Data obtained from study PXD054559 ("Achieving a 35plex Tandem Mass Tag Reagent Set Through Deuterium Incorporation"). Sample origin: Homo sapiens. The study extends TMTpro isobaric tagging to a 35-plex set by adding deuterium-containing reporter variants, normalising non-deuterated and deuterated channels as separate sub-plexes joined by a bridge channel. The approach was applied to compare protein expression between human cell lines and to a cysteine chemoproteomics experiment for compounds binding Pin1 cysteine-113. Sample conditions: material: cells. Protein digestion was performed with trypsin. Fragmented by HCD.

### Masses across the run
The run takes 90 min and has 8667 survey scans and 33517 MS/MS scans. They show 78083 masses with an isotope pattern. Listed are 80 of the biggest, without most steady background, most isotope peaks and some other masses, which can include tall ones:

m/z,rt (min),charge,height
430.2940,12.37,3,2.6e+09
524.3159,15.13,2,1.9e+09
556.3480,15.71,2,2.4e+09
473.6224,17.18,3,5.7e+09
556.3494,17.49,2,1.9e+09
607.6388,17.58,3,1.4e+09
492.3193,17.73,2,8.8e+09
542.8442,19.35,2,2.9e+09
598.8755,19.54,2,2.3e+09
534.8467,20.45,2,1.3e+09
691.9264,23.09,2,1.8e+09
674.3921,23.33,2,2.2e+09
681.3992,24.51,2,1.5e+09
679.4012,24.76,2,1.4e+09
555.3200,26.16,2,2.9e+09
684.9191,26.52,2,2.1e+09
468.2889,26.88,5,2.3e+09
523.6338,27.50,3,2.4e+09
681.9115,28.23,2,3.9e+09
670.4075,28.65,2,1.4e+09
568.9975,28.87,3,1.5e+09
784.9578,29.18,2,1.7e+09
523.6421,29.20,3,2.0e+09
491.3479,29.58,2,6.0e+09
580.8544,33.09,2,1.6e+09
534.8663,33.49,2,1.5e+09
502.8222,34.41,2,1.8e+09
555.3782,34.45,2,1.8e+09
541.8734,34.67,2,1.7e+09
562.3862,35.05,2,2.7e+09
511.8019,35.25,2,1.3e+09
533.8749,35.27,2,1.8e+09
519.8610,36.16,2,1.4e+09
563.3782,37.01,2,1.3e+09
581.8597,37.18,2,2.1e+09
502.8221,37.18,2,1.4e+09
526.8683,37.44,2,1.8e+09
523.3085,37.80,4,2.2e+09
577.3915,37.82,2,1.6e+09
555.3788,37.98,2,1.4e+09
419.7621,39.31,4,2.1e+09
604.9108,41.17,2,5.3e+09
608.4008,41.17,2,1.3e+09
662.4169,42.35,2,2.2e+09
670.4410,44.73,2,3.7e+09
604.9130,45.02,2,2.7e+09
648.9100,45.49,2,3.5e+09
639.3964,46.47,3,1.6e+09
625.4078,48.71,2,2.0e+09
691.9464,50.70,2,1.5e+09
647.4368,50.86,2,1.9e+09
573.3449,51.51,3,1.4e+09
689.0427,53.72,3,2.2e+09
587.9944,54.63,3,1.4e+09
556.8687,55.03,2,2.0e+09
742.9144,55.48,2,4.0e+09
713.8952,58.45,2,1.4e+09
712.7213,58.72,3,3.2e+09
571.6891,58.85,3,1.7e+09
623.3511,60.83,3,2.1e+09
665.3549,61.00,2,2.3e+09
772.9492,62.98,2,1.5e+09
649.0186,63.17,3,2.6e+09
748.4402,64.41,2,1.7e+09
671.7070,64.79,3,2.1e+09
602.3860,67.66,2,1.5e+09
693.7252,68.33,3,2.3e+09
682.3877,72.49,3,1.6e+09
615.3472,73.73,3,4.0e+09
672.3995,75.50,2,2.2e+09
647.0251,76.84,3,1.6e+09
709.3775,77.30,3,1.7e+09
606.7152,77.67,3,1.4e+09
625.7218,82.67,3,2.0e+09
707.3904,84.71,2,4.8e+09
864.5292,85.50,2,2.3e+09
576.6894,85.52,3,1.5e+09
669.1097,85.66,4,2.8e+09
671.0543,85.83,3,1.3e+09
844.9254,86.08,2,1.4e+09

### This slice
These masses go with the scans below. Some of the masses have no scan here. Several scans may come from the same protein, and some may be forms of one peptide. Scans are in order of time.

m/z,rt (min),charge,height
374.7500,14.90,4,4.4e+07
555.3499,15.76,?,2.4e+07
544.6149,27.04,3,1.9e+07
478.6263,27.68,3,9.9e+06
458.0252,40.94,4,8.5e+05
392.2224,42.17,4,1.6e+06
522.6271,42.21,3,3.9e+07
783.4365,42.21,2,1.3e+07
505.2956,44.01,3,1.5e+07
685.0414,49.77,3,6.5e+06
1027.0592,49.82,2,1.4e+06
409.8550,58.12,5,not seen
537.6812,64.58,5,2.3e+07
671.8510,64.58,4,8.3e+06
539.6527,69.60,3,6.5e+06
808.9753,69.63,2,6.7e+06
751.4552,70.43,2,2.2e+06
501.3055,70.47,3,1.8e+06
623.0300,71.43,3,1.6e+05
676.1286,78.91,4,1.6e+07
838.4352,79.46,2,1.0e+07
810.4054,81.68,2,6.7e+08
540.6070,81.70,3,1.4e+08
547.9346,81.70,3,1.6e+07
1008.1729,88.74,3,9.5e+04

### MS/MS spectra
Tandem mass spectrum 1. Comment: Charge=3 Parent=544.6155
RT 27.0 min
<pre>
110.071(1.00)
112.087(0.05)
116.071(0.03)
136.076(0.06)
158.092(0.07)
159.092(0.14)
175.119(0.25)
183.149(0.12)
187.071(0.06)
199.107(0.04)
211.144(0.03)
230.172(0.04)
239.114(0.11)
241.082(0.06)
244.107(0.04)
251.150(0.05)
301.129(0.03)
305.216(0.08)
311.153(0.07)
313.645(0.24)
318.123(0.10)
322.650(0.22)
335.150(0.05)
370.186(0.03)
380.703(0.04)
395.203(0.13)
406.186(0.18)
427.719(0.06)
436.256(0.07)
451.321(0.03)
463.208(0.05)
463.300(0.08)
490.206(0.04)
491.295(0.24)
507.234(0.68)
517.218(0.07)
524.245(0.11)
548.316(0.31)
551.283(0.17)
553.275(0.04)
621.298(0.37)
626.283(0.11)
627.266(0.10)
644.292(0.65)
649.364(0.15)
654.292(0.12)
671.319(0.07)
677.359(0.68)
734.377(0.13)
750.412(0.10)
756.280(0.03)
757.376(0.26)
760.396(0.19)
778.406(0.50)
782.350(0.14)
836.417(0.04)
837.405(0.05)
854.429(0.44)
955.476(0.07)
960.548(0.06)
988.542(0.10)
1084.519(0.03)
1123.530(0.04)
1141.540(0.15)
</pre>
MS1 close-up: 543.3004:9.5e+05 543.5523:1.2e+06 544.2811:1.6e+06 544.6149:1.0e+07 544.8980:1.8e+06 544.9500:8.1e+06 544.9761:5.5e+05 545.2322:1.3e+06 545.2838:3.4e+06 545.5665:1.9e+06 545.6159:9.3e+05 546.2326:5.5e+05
Call: (+304.21)-WGETPLHTAC(+57.02)R (prob. 99%)
Source protein: Rabankyrin-5 (ANKFY1, Q9P2R3)
Peaks accounted for: 110.07 = imm(H); 507.23 = y4; 677.36 = b3; 644.29 = y5; 778.41 = b4; 854.43 = y7; 548.32 = b2; 757.38 = y6; 175.12 = y1; 491.30 = b1; 313.65 = y5-H2O^2+; 322.65 = y5^2+; 760.40 = b4-H2O; 406.19 = y3; 649.36 = a3; 1141.54 = y10; 159.09 = imm(W); 183.15 = PL-CO internal; 626.28 = y5-H2O; 239.11 = HT internal; 318.12 = y2-NH3; 627.27 = y5-NH3; 750.41 = a4; 988.54 = b6; 305.22 = cleaved tag; 463.30 = a1; 158.09 = y1-NH3; 955.48 = y8; 427.72 = y7^2+; 187.07 = GE internal; 960.55 = a6; 837.41 = y7-NH3; 335.15 = y2; 251.15 = LH internal; 112.09 = imm(R-NH3); 1123.53 = y10-H2O; 490.21 = y4-NH3; 836.42 = y7-H2O; 199.11 = TP internal; 211.14 = PL internal; 1084.52 = y9; 370.19 = y6-H2O^2+

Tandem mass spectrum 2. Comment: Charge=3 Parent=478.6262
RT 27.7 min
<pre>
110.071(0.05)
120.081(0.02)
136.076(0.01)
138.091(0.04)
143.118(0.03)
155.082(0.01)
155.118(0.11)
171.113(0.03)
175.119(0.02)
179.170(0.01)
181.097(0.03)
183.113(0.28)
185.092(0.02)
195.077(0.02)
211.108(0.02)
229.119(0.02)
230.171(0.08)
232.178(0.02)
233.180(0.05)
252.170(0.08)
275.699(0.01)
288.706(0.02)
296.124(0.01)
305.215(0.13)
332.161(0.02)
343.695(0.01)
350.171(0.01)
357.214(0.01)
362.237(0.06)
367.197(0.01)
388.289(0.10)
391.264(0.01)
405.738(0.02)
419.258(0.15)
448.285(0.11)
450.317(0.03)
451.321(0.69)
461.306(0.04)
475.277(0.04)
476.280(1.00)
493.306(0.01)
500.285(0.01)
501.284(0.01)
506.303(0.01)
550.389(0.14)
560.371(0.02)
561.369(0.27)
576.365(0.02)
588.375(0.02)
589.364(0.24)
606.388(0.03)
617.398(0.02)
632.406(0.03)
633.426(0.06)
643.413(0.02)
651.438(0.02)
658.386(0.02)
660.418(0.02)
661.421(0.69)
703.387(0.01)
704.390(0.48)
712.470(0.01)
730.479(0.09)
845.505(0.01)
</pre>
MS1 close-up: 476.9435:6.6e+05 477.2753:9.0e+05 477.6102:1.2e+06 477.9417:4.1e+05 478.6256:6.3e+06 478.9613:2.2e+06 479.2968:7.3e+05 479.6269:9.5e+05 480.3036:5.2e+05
Call: (+304.21)-GGGIDPT(-18.01)VK(+304.21) (prob. 85%)
Source protein: Gem-associated protein 5 (GEMIN5, Q8TEQ6)
Peaks accounted for: 476.28 = b3; 451.32 = y1; 704.39 = b5; 183.11 = T(-18.01)V internal; 561.37 = a4; 589.36 = b4; 419.26 = b2; 550.39 = y2; 305.22 = cleaved tag; 155.12 = T(-18.01)V-CO internal; 448.29 = a3; 730.48 = y4; 633.43 = y3; 362.24 = b1; 143.12 = GI-CO internal; 171.11 = GI internal; 181.10 = PT(-18.01) internal; 229.12 = ID internal; 296.12 = DPT(-18.01) internal; 275.70 = y2^2+; 391.26 = a2; 845.51 = y5; 712.47 = y4-H2O

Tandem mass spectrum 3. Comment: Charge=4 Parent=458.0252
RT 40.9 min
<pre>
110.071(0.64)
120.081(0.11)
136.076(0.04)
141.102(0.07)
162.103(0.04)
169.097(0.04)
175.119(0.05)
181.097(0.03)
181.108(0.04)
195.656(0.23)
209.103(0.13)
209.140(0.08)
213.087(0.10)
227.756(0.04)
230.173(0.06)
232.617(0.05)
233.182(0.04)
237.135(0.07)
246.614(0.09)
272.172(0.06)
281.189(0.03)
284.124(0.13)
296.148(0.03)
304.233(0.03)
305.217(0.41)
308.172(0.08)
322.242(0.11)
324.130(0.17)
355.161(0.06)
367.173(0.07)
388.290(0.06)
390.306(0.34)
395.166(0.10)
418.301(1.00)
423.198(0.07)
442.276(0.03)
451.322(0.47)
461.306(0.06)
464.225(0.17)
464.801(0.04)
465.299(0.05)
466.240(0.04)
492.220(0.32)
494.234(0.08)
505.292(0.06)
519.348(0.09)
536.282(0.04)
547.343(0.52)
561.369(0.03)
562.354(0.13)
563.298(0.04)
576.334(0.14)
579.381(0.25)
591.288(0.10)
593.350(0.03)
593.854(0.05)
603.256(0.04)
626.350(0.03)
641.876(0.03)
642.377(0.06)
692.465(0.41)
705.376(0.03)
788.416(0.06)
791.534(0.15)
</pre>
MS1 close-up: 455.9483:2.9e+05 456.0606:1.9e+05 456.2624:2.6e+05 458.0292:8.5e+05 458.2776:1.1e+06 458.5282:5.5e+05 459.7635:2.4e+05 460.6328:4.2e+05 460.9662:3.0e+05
Call: (+304.21)-IEPADAHVLQK(+304.21) (prob. 99%)
Source protein: N-alpha-acetyltransferase 50 (NAA50, Q9GZZ1)
Peaks accounted for: 418.30 = b1; 110.07 = imm(H); 547.34 = b2; 451.32 = y1; 692.47 = y3; 305.22 = cleaved tag; 390.31 = a1; 492.22 = PADAH internal; 579.38 = y2; 324.13 = DAH internal; 791.53 = y4; 562.35 = y2-NH3; 284.12 = PAD internal; 209.10 = AH internal; 591.29 = PADAHV internal; 395.17 = ADAH internal; 519.35 = a2; 209.14 = HV-CO internal; 308.17 = AHV internal; 237.14 = HV internal; 141.10 = PA-CO internal; 423.20 = DAHV internal; 355.16 = PADA internal; 464.80 = y5^2+; 181.11 = AH-CO internal; 169.10 = PA internal; 641.88 = y9^2+; 561.37 = y2-H2O; 593.35 = y8^2+

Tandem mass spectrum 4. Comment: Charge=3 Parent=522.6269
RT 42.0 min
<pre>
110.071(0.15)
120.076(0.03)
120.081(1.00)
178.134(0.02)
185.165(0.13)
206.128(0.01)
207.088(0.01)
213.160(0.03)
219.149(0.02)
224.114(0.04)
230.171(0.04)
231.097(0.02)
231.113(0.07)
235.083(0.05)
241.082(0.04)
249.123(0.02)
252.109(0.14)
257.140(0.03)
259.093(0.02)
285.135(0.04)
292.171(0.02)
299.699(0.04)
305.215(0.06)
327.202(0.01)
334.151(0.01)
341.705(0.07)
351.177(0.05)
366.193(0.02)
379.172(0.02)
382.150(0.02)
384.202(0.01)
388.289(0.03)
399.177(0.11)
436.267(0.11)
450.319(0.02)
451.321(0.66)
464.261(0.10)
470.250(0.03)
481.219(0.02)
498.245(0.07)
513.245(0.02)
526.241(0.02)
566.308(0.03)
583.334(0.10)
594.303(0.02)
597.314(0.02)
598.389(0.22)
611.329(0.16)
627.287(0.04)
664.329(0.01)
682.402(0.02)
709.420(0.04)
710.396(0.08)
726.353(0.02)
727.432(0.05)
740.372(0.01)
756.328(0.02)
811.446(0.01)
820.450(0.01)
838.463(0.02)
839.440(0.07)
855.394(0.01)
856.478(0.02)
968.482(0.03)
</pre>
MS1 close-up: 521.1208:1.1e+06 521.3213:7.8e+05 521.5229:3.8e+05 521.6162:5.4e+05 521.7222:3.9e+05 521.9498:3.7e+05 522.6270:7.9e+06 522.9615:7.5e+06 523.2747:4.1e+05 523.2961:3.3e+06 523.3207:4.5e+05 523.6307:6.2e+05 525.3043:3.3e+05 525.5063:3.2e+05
Call: LVNHFVEEFK(+304.21) (prob. 99%)
Source protein: Heat shock 70 kDa protein 1A (HSPA1A, P0DMV8)
Peaks accounted for: 120.08 = imm(F); 451.32 = y1; 598.39 = y2; 611.33 = b5; 110.07 = imm(H); 252.11 = NH internal; 185.17 = a2; 399.18 = NHF internal; 436.27 = a4; 464.26 = b4; 583.33 = a5; 710.40 = b6; 498.25 = VNHF internal; 839.44 = b7; 305.22 = cleaved tag; 351.18 = VNH internal; 727.43 = y3; 224.11 = NH-CO internal; 285.14 = HF internal; 241.08 = EE-H2O internal; 709.42 = y3-H2O; 299.70 = y2^2+; 968.48 = b8; 257.14 = HF-CO internal; 213.16 = b2; 682.40 = a6; 259.09 = EE internal; 856.48 = y4; 231.10 = EE-CO internal; 838.46 = y4-H2O; 513.25 = HFVE internal; 594.30 = b5-NH3; 384.20 = HFV internal; 811.45 = a7; 327.20 = b3

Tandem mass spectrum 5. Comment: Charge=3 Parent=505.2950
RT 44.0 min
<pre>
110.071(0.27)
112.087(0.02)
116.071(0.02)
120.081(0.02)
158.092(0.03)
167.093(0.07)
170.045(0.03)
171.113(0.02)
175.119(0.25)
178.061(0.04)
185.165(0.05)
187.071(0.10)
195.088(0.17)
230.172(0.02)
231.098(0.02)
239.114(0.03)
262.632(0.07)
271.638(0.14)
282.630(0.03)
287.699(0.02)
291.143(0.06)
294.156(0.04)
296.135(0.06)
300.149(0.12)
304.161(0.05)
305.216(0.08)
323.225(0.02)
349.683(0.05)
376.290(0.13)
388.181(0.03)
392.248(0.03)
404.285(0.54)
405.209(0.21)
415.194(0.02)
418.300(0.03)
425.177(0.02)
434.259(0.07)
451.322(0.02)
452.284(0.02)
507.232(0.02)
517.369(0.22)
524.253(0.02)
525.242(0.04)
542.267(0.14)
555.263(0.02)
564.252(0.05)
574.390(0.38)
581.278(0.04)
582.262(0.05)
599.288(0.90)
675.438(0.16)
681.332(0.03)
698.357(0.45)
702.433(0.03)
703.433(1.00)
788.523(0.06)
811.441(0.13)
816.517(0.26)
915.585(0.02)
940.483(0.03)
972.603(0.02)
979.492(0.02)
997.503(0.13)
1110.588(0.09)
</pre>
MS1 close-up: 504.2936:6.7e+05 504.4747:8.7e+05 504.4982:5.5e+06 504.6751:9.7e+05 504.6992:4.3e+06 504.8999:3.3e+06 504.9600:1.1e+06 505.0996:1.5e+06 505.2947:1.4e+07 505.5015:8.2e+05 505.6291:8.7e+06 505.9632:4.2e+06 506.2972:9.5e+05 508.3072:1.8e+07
Call: (+304.21)-VIGELVGHTER (prob. 99%)
Source protein: Gem-associated protein 5 (GEMIN5, Q8TEQ6)
Peaks accounted for: 703.43 = b4; 599.29 = y5; 404.29 = b1; 698.36 = y6; 574.39 = b3; 110.07 = imm(H); 816.52 = b5; 175.12 = y1; 517.37 = b2; 405.21 = y3; 195.09 = GH internal; 675.44 = a4; 542.27 = y4; 271.64 = y4^2+; 997.50 = y9; 376.29 = a1; 811.44 = y7; 300.15 = y5^2+; 187.07 = GE internal; 1110.59 = y10; 305.22 = cleaved tag; 167.09 = GH-CO internal; 262.63 = y4-H2O^2+; 291.14 = y5-H2O^2+; 788.52 = a5; 296.14 = GHT internal; 582.26 = y5-NH3; 304.16 = y2; 349.68 = y6^2+; 294.16 = VGH internal; 581.28 = y5-H2O; 525.24 = y4-NH3; 388.18 = y3-NH3; 239.11 = HT internal; 940.48 = y8; 681.33 = y6-NH3; 158.09 = y1-NH3; 524.25 = y4-H2O; 231.10 = TE internal; 425.18 = GHTE internal; 972.60 = b7; 915.59 = b6; 112.09 = imm(R-NH3); 979.49 = y9-H2O; 171.11 = IG internal

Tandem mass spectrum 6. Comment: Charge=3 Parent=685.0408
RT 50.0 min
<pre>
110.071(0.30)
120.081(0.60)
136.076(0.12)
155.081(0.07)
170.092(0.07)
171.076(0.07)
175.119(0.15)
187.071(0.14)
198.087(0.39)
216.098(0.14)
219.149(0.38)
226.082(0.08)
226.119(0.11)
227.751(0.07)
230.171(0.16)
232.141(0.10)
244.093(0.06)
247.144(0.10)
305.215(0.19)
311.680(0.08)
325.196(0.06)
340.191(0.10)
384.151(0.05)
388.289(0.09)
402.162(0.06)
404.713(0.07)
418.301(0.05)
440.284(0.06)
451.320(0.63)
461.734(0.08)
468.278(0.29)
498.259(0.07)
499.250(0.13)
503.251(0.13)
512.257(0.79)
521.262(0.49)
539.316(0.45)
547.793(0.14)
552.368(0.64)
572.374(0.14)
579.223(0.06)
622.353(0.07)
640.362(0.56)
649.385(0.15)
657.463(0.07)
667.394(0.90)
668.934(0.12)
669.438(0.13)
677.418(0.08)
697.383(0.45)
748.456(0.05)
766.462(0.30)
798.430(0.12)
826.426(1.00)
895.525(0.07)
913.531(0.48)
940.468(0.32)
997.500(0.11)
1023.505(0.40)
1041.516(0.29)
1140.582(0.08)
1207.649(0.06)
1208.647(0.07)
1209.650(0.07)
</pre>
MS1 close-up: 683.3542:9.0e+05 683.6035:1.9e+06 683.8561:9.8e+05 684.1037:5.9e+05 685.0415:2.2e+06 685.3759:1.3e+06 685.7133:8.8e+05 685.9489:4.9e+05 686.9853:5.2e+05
Call: (+304.21)-YATGENTVFVDTK(+304.21) (prob. 99%)
Source protein: Oxysterol-binding protein-related protein 9 (OSBPL9, Q96SU4)
Peaks accounted for: 826.43 = b5; 667.39 = y3; 552.37 = y2; 451.32 = y1; 120.08 = imm(F); 640.36 = b3; 913.53 = y5; 539.32 = b2; 697.38 = b4; 1023.51 = b7-H2O; 198.09 = NT-H2O internal; 219.15 = VF-CO internal; 940.47 = b6; 766.46 = y4; 1041.52 = b7; 468.28 = b1; 305.22 = cleaved tag; 649.39 = y3-H2O; 216.10 = NT internal; 187.07 = GE internal; 798.43 = a5; 136.08 = imm(Y); 247.14 = VF internal; 1140.58 = b8; 226.08 = EN-H2O internal; 895.53 = y5-H2O; 622.35 = b3-H2O; 325.20 = y3-H2O^2+; 440.28 = a1; 244.09 = EN internal; 402.16 = TGEN internal; 748.46 = y4-H2O

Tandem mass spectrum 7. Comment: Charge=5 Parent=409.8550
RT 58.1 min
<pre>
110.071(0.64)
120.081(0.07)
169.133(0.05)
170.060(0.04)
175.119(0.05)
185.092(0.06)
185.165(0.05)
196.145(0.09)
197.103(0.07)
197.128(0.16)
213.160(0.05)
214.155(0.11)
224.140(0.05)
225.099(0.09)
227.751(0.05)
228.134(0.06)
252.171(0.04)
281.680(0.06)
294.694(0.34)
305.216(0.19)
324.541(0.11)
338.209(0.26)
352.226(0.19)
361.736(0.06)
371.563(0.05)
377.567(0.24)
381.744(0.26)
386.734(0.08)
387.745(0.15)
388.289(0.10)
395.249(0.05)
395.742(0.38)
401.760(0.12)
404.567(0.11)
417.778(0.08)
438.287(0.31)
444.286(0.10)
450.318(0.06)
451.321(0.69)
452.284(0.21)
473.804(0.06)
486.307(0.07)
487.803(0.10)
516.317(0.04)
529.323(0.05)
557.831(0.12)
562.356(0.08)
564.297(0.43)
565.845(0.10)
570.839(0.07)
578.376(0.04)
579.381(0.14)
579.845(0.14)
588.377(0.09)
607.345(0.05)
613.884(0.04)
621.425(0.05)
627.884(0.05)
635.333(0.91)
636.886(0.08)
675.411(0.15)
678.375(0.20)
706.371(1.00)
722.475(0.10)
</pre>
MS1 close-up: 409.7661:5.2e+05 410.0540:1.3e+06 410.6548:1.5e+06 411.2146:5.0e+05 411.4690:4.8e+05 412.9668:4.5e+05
Call: (+304.21)-RLESIAT(-18.01)TLVSHK(+304.21) (prob. 75%); or (+304.21)-RLESIATT(-18.01)LVSHK(+304.21) (prob. 15%)
Positional isomers that this scan does not fully resolve.
Source protein: Rabankyrin-5 (ANKFY1, Q9P2R3)
Peaks accounted for (best match): 451.32 = y1; 110.07 = imm(H); 395.74 = b4^2+; 294.69 = y2^2+; 338.21 = y3^2+; 452.28 = b5^2+; 352.23 = b3^2+; 305.22 = cleaved tag; 387.75 = y4^2+; 675.41 = y3; 579.85 = b8^2+; 487.80 = b6^2+; 444.29 = y5^2+; 588.38 = y2; 386.73 = b4-H2O^2+; 570.84 = b8-H2O^2+; 529.32 = b7^2+

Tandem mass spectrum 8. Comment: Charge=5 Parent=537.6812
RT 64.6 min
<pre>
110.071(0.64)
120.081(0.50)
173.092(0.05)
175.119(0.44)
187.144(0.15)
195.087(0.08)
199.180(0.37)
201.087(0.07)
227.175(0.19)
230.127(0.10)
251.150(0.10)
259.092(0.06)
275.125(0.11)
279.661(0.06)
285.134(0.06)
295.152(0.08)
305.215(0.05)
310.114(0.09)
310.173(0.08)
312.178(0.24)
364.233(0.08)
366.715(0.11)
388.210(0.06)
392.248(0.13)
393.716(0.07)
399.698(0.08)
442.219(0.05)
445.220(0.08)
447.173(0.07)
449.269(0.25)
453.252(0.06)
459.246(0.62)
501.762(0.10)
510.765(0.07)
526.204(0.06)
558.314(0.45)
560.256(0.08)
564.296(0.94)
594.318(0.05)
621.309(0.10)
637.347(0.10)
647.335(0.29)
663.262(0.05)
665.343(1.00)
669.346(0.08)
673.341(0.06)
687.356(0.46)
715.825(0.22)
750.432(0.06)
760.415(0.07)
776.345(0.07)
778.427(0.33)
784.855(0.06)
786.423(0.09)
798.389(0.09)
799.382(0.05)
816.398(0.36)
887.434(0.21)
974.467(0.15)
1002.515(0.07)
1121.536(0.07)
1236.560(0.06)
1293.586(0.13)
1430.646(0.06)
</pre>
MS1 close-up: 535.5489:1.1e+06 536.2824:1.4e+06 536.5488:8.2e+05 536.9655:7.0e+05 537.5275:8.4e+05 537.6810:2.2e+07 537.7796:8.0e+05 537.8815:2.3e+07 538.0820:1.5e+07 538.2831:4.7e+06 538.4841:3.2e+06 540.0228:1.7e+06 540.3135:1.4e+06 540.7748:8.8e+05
Call: (+304.21)-SGDTLLLLHHGDFSAEEVFHR (prob. 99%)
Source protein: Transmembrane protein 43 (TMEM43, Q9BTV4)
Peaks accounted for: 665.34 = b4; 564.30 = b3; 110.07 = imm(H); 459.25 = y3; 120.08 = imm(F); 687.36 = y5; 558.31 = y4; 175.12 = y1; 199.18 = LL-CO internal; 816.40 = y6; 778.43 = b5; 647.34 = b4-H2O; 449.27 = b2; 312.18 = y2; 715.83 = y12^2+; 887.43 = y7; 227.18 = LL internal; 974.47 = y8; 1293.59 = y11; 392.25 = b1; 275.13 = HH internal; 251.15 = LH internal; 230.13 = y3^2+; 637.35 = a4; 310.11 = HGD internal; 798.39 = y6-H2O; 364.23 = LLH internal; 399.70 = y6-H2O^2+; 669.35 = y5-H2O; 195.09 = HG internal; 295.15 = y2-NH3; 760.42 = b5-H2O; 201.09 = AE internal; 447.17 = HHGD internal; 1121.54 = y9; 1236.56 = y10; 279.66 = y4^2+; 750.43 = a5; 259.09 = EE internal; 1430.65 = y12; 285.13 = FH internal; 388.21 = LHH internal; 442.22 = y3-NH3; 173.09 = AE-CO internal; 305.22 = cleaved tag

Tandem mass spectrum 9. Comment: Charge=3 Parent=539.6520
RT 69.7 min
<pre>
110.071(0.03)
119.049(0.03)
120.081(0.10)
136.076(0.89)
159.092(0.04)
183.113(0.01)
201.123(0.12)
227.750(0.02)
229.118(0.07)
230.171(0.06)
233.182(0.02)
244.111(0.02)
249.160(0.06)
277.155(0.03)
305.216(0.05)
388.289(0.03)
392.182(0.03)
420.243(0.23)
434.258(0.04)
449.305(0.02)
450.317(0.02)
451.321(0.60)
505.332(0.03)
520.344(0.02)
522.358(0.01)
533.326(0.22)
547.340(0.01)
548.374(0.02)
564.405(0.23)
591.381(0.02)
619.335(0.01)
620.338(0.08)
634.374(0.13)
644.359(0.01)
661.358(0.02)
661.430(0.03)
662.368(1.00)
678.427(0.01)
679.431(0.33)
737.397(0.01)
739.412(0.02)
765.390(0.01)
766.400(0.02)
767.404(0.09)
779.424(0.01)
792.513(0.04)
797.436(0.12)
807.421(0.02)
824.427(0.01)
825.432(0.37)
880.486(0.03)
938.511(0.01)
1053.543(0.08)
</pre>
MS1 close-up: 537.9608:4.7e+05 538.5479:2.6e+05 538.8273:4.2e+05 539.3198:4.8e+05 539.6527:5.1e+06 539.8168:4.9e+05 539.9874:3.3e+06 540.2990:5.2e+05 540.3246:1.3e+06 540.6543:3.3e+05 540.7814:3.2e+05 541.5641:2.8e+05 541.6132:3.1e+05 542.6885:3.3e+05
Call: (+304.21)-DLEYLDLK(+304.21) (prob. 99%)
Source protein: Pleckstrin homology domain-containing family A member 7 (PLEKHA7, Q6IQ23)
Peaks accounted for: 662.37 = b3; 136.08 = imm(Y); 451.32 = y1; 825.43 = b4; 679.43 = y3; 564.41 = y2; 420.24 = b1; 533.33 = b2; 634.37 = a3; 797.44 = a4; 201.12 = LD-CO internal; 1053.54 = b6; 229.12 = LD internal; 249.16 = YL-CO internal; 305.22 = cleaved tag; 792.51 = y4; 392.18 = YLD internal; 277.16 = YL internal; 505.33 = a2; 807.42 = b4-H2O; 644.36 = b3-H2O; 938.51 = b5

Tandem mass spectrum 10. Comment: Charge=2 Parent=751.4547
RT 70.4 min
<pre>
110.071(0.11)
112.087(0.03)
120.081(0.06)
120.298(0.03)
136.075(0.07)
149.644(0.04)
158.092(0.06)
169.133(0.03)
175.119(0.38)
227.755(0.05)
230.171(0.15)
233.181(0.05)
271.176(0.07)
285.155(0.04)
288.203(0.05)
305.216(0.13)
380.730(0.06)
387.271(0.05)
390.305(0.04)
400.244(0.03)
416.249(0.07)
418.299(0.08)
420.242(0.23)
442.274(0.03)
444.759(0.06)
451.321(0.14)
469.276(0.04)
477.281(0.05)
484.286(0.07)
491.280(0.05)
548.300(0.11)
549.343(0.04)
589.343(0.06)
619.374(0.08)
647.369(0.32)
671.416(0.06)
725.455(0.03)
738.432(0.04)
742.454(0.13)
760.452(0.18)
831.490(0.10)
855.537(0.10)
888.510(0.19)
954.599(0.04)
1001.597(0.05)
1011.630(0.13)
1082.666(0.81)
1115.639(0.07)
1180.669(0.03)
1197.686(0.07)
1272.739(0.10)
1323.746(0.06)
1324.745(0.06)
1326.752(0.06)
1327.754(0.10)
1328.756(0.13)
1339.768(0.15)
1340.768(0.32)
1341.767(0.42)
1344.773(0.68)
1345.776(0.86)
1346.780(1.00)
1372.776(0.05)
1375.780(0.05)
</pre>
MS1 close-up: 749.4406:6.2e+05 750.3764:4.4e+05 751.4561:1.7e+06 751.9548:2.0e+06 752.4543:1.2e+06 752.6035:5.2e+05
Call: (+304.21)-DAGVIAGLNVLR (prob. 99%)
Source protein: Heat shock 70 kDa protein 1A (HSPA1A, P0DMV8) (or a close relative)
Peaks accounted for: 1082.67 = y11; 175.12 = y1; 647.37 = b4; 420.24 = b1; 888.51 = b7; 760.45 = b5; 742.45 = y7; 305.22 = cleaved tag; 1011.63 = y10; 548.30 = b3; 831.49 = b6; 855.54 = y8; 619.37 = a4; 1197.69 = b10-NH3; 484.29 = y4-NH3; 1115.64 = b9; 271.18 = y2-NH3; 158.09 = y1-NH3; 671.42 = y6; 1001.60 = b8; 387.27 = y3; 491.28 = b2; 288.20 = y2; 285.16 = GLN internal; 112.09 = imm(R-NH3)

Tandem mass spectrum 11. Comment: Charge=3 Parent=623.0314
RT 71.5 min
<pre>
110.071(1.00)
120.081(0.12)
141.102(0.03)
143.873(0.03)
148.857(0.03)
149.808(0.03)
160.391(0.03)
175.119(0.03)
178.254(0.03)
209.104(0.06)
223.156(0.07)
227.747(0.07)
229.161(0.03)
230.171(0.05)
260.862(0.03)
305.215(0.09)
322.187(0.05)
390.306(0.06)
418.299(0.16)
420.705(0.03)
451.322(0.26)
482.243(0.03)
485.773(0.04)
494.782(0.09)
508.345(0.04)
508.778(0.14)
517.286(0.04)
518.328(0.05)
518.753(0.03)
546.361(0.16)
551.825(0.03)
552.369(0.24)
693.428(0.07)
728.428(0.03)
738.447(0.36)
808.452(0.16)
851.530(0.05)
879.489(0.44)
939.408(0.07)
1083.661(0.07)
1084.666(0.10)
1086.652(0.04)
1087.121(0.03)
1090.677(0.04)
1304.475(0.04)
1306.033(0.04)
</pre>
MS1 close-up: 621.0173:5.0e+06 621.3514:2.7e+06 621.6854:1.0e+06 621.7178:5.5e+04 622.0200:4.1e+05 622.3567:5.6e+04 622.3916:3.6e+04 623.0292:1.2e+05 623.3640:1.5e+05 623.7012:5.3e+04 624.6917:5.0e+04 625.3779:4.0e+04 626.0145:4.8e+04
Call: (+304.21)-IQFN(+0.98)AHIWTK(+304.21) (prob. 99%)
Source protein: Oxysterol-binding protein-related protein 9 (OSBPL9, Q96SU4)
Peaks accounted for: 110.07 = imm(H); 879.49 = b5; 738.45 = y3; 451.32 = y1; 552.37 = y2; 808.45 = b4; 418.30 = b1; 546.36 = b2; 508.78 = b6^2+; 120.08 = imm(F); 305.22 = cleaved tag; 693.43 = b3; 390.31 = a1; 209.10 = AH internal; 851.53 = y4; 322.19 = AHI internal

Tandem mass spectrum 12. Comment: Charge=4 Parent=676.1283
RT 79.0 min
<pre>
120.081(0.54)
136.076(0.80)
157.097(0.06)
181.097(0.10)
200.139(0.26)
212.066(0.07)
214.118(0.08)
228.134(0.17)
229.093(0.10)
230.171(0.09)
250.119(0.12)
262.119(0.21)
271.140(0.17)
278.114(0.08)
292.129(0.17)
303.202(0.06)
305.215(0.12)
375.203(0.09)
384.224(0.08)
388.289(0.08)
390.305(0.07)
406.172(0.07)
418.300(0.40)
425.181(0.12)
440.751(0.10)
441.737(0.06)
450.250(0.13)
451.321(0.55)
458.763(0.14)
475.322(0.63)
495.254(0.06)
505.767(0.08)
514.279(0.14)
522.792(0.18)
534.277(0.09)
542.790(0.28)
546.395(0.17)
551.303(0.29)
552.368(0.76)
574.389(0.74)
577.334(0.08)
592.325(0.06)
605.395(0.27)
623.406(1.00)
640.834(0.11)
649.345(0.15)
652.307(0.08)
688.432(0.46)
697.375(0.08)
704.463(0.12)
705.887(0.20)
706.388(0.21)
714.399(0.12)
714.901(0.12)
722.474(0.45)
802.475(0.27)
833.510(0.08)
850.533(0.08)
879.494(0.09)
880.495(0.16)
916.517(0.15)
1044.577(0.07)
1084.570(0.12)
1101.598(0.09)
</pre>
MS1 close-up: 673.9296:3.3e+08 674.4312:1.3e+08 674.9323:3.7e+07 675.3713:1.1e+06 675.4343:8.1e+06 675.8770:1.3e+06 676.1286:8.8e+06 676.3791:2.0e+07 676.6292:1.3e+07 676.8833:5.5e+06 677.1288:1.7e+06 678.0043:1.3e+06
Call: (+304.21)-LGVNNNQGVNIFNYQVATK(+304.21) (prob. 99%)
Source protein: Rabankyrin-5 (ANKFY1, Q9P2R3)
Peaks accounted for: 623.41 = y3; 136.08 = imm(Y); 552.37 = y2; 574.39 = b3; 475.32 = b2; 451.32 = y1; 120.08 = imm(F); 688.43 = b4; 722.47 = y4; 418.30 = b1; 802.48 = b5; 605.40 = y3-H2O; 200.14 = NI-CO internal; 262.12 = FN internal; 292.13 = YQ internal; 546.40 = a3; 271.14 = GVN internal; 228.13 = NI internal; 916.52 = b6; 250.12 = NY-CO internal; 305.22 = cleaved tag; 704.46 = y4-H2O; 425.18 = FNY internal; 1084.57 = b8-NH3; 229.09 = NN internal; 375.20 = NIF internal; 1101.60 = b8; 850.53 = y5; 278.11 = NY internal; 833.51 = y5-NH3; 384.22 = GVNI internal; 214.12 = VN internal; 406.17 = NYQ internal; 1044.58 = b7; 390.31 = a1; 157.10 = GV internal; 303.20 = y3-H2O^2+

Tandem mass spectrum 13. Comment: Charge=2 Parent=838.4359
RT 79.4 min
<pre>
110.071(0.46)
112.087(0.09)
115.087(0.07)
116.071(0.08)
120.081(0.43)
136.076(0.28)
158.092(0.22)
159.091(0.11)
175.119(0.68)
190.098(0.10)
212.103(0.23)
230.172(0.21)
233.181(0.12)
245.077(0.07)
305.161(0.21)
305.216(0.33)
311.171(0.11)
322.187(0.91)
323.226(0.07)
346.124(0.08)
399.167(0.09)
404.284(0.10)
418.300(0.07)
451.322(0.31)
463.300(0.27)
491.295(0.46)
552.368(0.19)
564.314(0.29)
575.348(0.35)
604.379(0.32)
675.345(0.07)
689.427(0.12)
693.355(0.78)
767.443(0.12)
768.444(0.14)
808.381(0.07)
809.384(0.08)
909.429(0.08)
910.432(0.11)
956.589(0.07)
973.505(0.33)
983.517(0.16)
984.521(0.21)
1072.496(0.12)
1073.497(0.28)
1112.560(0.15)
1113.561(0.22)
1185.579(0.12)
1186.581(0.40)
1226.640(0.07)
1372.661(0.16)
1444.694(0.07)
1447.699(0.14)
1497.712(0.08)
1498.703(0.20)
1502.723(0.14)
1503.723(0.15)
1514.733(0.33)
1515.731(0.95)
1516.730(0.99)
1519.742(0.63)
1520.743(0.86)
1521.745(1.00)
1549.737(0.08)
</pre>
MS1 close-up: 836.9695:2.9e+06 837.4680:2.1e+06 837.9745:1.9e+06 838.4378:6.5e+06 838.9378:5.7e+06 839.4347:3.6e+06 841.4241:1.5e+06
Call: (+304.21)-WIYTDELEFR (prob. 99%)
Source protein: Rabankyrin-5 (ANKFY1, Q9P2R3)
Peaks accounted for: 322.19 = y2; 693.36 = y5; 175.12 = y1; 491.30 = b1; 120.08 = imm(F); 305.22 = cleaved tag; 604.38 = b2; 564.31 = y4; 136.08 = imm(Y); 463.30 = a1; 158.09 = y1-NH3; 305.16 = y2-NH3; 983.52 = b5; 1112.56 = b6; 1072.50 = y8; 1185.58 = y9; 767.44 = b3; 159.09 = imm(W); 112.09 = imm(R-NH3); 346.12 = TDE internal; 909.43 = y7; 809.38 = y6 isotope; 675.35 = y5-H2O; 808.38 = y6

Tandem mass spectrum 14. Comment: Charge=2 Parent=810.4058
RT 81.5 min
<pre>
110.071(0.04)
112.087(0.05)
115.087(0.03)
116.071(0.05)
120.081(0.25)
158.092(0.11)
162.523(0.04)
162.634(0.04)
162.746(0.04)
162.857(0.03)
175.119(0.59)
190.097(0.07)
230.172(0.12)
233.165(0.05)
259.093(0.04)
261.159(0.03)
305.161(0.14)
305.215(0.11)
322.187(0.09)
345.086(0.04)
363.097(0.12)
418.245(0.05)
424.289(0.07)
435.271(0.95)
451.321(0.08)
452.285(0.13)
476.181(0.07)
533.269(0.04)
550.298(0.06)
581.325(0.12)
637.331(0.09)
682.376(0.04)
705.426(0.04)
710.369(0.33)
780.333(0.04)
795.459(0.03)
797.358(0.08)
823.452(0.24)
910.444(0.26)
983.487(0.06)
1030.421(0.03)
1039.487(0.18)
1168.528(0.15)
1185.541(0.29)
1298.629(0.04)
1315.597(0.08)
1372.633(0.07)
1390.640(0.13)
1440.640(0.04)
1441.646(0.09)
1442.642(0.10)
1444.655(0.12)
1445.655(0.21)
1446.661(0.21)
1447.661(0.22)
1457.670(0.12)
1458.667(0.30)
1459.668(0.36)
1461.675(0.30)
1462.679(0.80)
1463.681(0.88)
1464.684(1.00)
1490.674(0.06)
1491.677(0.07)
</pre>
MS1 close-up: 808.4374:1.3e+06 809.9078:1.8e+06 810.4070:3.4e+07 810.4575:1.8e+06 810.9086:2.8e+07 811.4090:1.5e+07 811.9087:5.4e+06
Call: (+304.21)-FEELC(+57.02)SDLFR (prob. 99%)
Source protein: Heat shock 70 kDa protein 1A (HSPA1A, P0DMV8) (or a close relative)
Peaks accounted for: 435.27 = y3; 175.12 = y1; 710.37 = b3; 1185.54 = b7; 910.44 = y7; 120.08 = imm(F); 823.45 = b4; 1039.49 = y8; 1168.53 = y9; 305.16 = y2-NH3; 452.29 = b1; 363.10 = C(+57.02)SD internal; 581.33 = b2; 158.09 = y1-NH3; 305.22 = cleaved tag; 322.19 = y2; 637.33 = y5; 797.36 = y6; 424.29 = a1; 476.18 = LC(+57.02)SD internal; 983.49 = b5; 550.30 = y4; 112.09 = imm(R-NH3); 418.25 = y3-NH3; 233.17 = LF-CO internal; 533.27 = y4-NH3; 682.38 = a3; 345.09 = C(+57.02)SD-H2O internal; 259.09 = EE internal; 1298.63 = b8; 780.33 = y6-NH3; 795.46 = a4; 261.16 = LF internal

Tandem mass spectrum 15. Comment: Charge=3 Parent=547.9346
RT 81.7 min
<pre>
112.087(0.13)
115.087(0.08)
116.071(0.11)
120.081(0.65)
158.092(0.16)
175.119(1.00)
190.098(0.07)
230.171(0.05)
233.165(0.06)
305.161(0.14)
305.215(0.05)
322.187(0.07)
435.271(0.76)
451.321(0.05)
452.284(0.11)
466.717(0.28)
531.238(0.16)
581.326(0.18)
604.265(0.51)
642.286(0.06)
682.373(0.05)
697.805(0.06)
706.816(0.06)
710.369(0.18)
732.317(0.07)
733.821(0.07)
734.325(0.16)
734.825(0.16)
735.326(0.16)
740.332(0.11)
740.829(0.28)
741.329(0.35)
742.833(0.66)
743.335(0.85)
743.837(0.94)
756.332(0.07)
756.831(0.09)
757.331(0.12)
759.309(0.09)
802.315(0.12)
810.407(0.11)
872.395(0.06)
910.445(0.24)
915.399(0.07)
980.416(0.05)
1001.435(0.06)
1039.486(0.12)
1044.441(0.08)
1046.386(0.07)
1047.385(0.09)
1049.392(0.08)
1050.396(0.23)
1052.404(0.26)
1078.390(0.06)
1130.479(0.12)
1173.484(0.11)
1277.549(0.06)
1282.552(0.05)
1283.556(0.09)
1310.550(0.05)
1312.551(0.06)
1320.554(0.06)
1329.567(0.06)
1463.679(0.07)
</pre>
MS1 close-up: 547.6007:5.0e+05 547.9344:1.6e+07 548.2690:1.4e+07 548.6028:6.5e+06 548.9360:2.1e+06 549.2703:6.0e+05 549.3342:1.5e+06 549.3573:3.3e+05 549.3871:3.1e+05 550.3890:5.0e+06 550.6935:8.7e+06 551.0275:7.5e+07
Compared with scan 14, the neutral mass is about 21.98 Da heavier. The peaks in common include scan 14's b1, b2, y1, y2, y3 and y7.
Call: (+304.21)-FEELC(+57.02)SDLFR, carrying a sodium ion in place of a proton (+21.982 Da) at an undetermined site (prob. 90%)
Source protein: Heat shock 70 kDa protein 1A (HSPA1A, P0DMV8) (or a close relative)
Peaks accounted for: 175.12 = y1; 435.27 = y3; 120.08 = imm(F); 910.45 = y7; 581.33 = b2; 531.24 = y8^2+; 158.09 = y1-NH3; 305.16 = y2-NH3; 112.09 = imm(R-NH3); 452.28 = b1; 1173.48 = y9-NH3; 1044.44 = y8-NH3; 322.19 = y2; 305.22 = cleaved tag

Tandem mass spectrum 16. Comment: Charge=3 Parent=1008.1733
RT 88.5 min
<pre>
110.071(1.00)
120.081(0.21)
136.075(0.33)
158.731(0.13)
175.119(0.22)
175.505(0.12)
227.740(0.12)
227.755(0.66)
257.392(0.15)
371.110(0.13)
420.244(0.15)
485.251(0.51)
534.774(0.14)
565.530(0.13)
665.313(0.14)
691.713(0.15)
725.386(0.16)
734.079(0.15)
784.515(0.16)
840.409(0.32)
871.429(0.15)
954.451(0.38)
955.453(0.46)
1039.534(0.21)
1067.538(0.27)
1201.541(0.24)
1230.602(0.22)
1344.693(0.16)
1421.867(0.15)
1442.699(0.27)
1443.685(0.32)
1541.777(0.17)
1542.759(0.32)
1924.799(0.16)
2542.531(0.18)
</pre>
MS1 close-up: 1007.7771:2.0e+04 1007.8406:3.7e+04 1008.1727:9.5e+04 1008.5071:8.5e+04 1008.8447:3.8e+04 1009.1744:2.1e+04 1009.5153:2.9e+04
Call: (+304.21)-DGTFDNIYLHVQISNESAIDFYR picked at isotope +1 (prob. 99%)
Source protein: N-alpha-acetyltransferase 50 (NAA50, Q9GZZ1)
Peaks accounted for: 110.07 = imm(H); 485.25 = y3; 955.45 = b6 isotope; 954.45 = b6; 136.08 = imm(Y); 840.41 = b5; 1442.70 = y12; 1067.54 = b7; 1201.54 = y10; 175.12 = y1; 1230.60 = b8; 120.08 = imm(F); 1541.78 = y13; 725.39 = b4; 871.43 = y7; 420.24 = b1

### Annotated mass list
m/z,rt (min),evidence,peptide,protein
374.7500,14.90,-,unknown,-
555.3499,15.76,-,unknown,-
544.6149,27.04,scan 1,(+304.21)-WGETPLHTAC(+57.02)R,ANKFY1
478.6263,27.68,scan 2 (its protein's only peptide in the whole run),(+304.21)-GGGIDPT(-18.01)VK(+304.21),GEMIN5 (rests on one peptide)
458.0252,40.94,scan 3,(+304.21)-IEPADAHVLQK(+304.21),NAA50
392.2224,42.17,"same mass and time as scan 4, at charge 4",LVNHFVEEFK(+304.21),HSPA1A
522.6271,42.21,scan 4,LVNHFVEEFK(+304.21),HSPA1A
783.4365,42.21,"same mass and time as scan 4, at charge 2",LVNHFVEEFK(+304.21),HSPA1A
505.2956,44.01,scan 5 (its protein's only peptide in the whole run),(+304.21)-VIGELVGHTER,GEMIN5 (rests on one peptide)
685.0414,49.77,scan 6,(+304.21)-YATGENTVFVDTK(+304.21),OSBPL9
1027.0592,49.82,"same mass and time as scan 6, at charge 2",(+304.21)-YATGENTVFVDTK(+304.21),OSBPL9
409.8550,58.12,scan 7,(+304.21)-RLESIAT(-18.01)TLVSHK(+304.21) (site uncertain),ANKFY1
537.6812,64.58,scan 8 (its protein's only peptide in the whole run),(+304.21)-SGDTLLLLHHGDFSAEEVFHR,TMEM43 (rests on one peptide)
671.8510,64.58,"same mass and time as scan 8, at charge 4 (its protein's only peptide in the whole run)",(+304.21)-SGDTLLLLHHGDFSAEEVFHR,TMEM43 (rests on one peptide)
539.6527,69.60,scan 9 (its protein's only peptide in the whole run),(+304.21)-DLEYLDLK(+304.21),PLEKHA7 (rests on one peptide)
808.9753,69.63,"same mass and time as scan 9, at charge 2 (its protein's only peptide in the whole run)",(+304.21)-DLEYLDLK(+304.21),PLEKHA7 (rests on one peptide)
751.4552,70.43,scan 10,(+304.21)-DAGVIAGLNVLR,HSPA1A (or a close relative)
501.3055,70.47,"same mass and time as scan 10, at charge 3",(+304.21)-DAGVIAGLNVLR,HSPA1A (or a close relative)
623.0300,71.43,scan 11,(+304.21)-IQFN(+0.98)AHIWTK(+304.21),OSBPL9
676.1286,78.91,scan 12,(+304.21)-LGVNNNQGVNIFNYQVATK(+304.21),ANKFY1
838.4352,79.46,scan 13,(+304.21)-WIYTDELEFR,ANKFY1
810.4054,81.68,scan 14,(+304.21)-FEELC(+57.02)SDLFR,HSPA1A (or a close relative)
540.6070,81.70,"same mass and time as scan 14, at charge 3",(+304.21)-FEELC(+57.02)SDLFR,HSPA1A (or a close relative)
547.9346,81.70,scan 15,"(+304.21)-FEELC(+57.02)SDLFR plus a sodium ion in place of a proton (+21.982 Da), site not determined",HSPA1A (or a close relative)
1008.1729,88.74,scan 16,(+304.21)-DGTFDNIYLHVQISNESAIDFYR picked at isotope +1,NAA50

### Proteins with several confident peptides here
- Scans 1, 7, 12 and 13: 4 peptides of Rabankyrin-5 (ANKFY1, Q9P2R3). These scans cover residues 120-129, 267-279, 490-500 and 1070-1088 of its 1169 residues.
- Scans 2 and 5: 2 peptides of Gem-associated protein 5 (GEMIN5, Q8TEQ6). These scans cover residues 56-66 and 274-282 of its 1508 residues.
- Scans 3 and 16: 2 peptides of N-alpha-acetyltransferase 50 (NAA50, Q9GZZ1). These scans cover residues 103-125 and 142-152 of its 169 residues.
- Scans 4, 10, 14 and 15: 3 peptides of Heat shock 70 kDa protein 1A (HSPA1A, P0DMV8). These scans cover residues 160-171, 237-246 and 302-311 of its 641 residues. 2 of the peptides could also come from a close relative.
- Scans 6 and 11: 2 peptides of Oxysterol-binding protein-related protein 9 (OSBPL9, Q96SU4). These scans cover residues 517-526 and 633-645 of its 736 residues.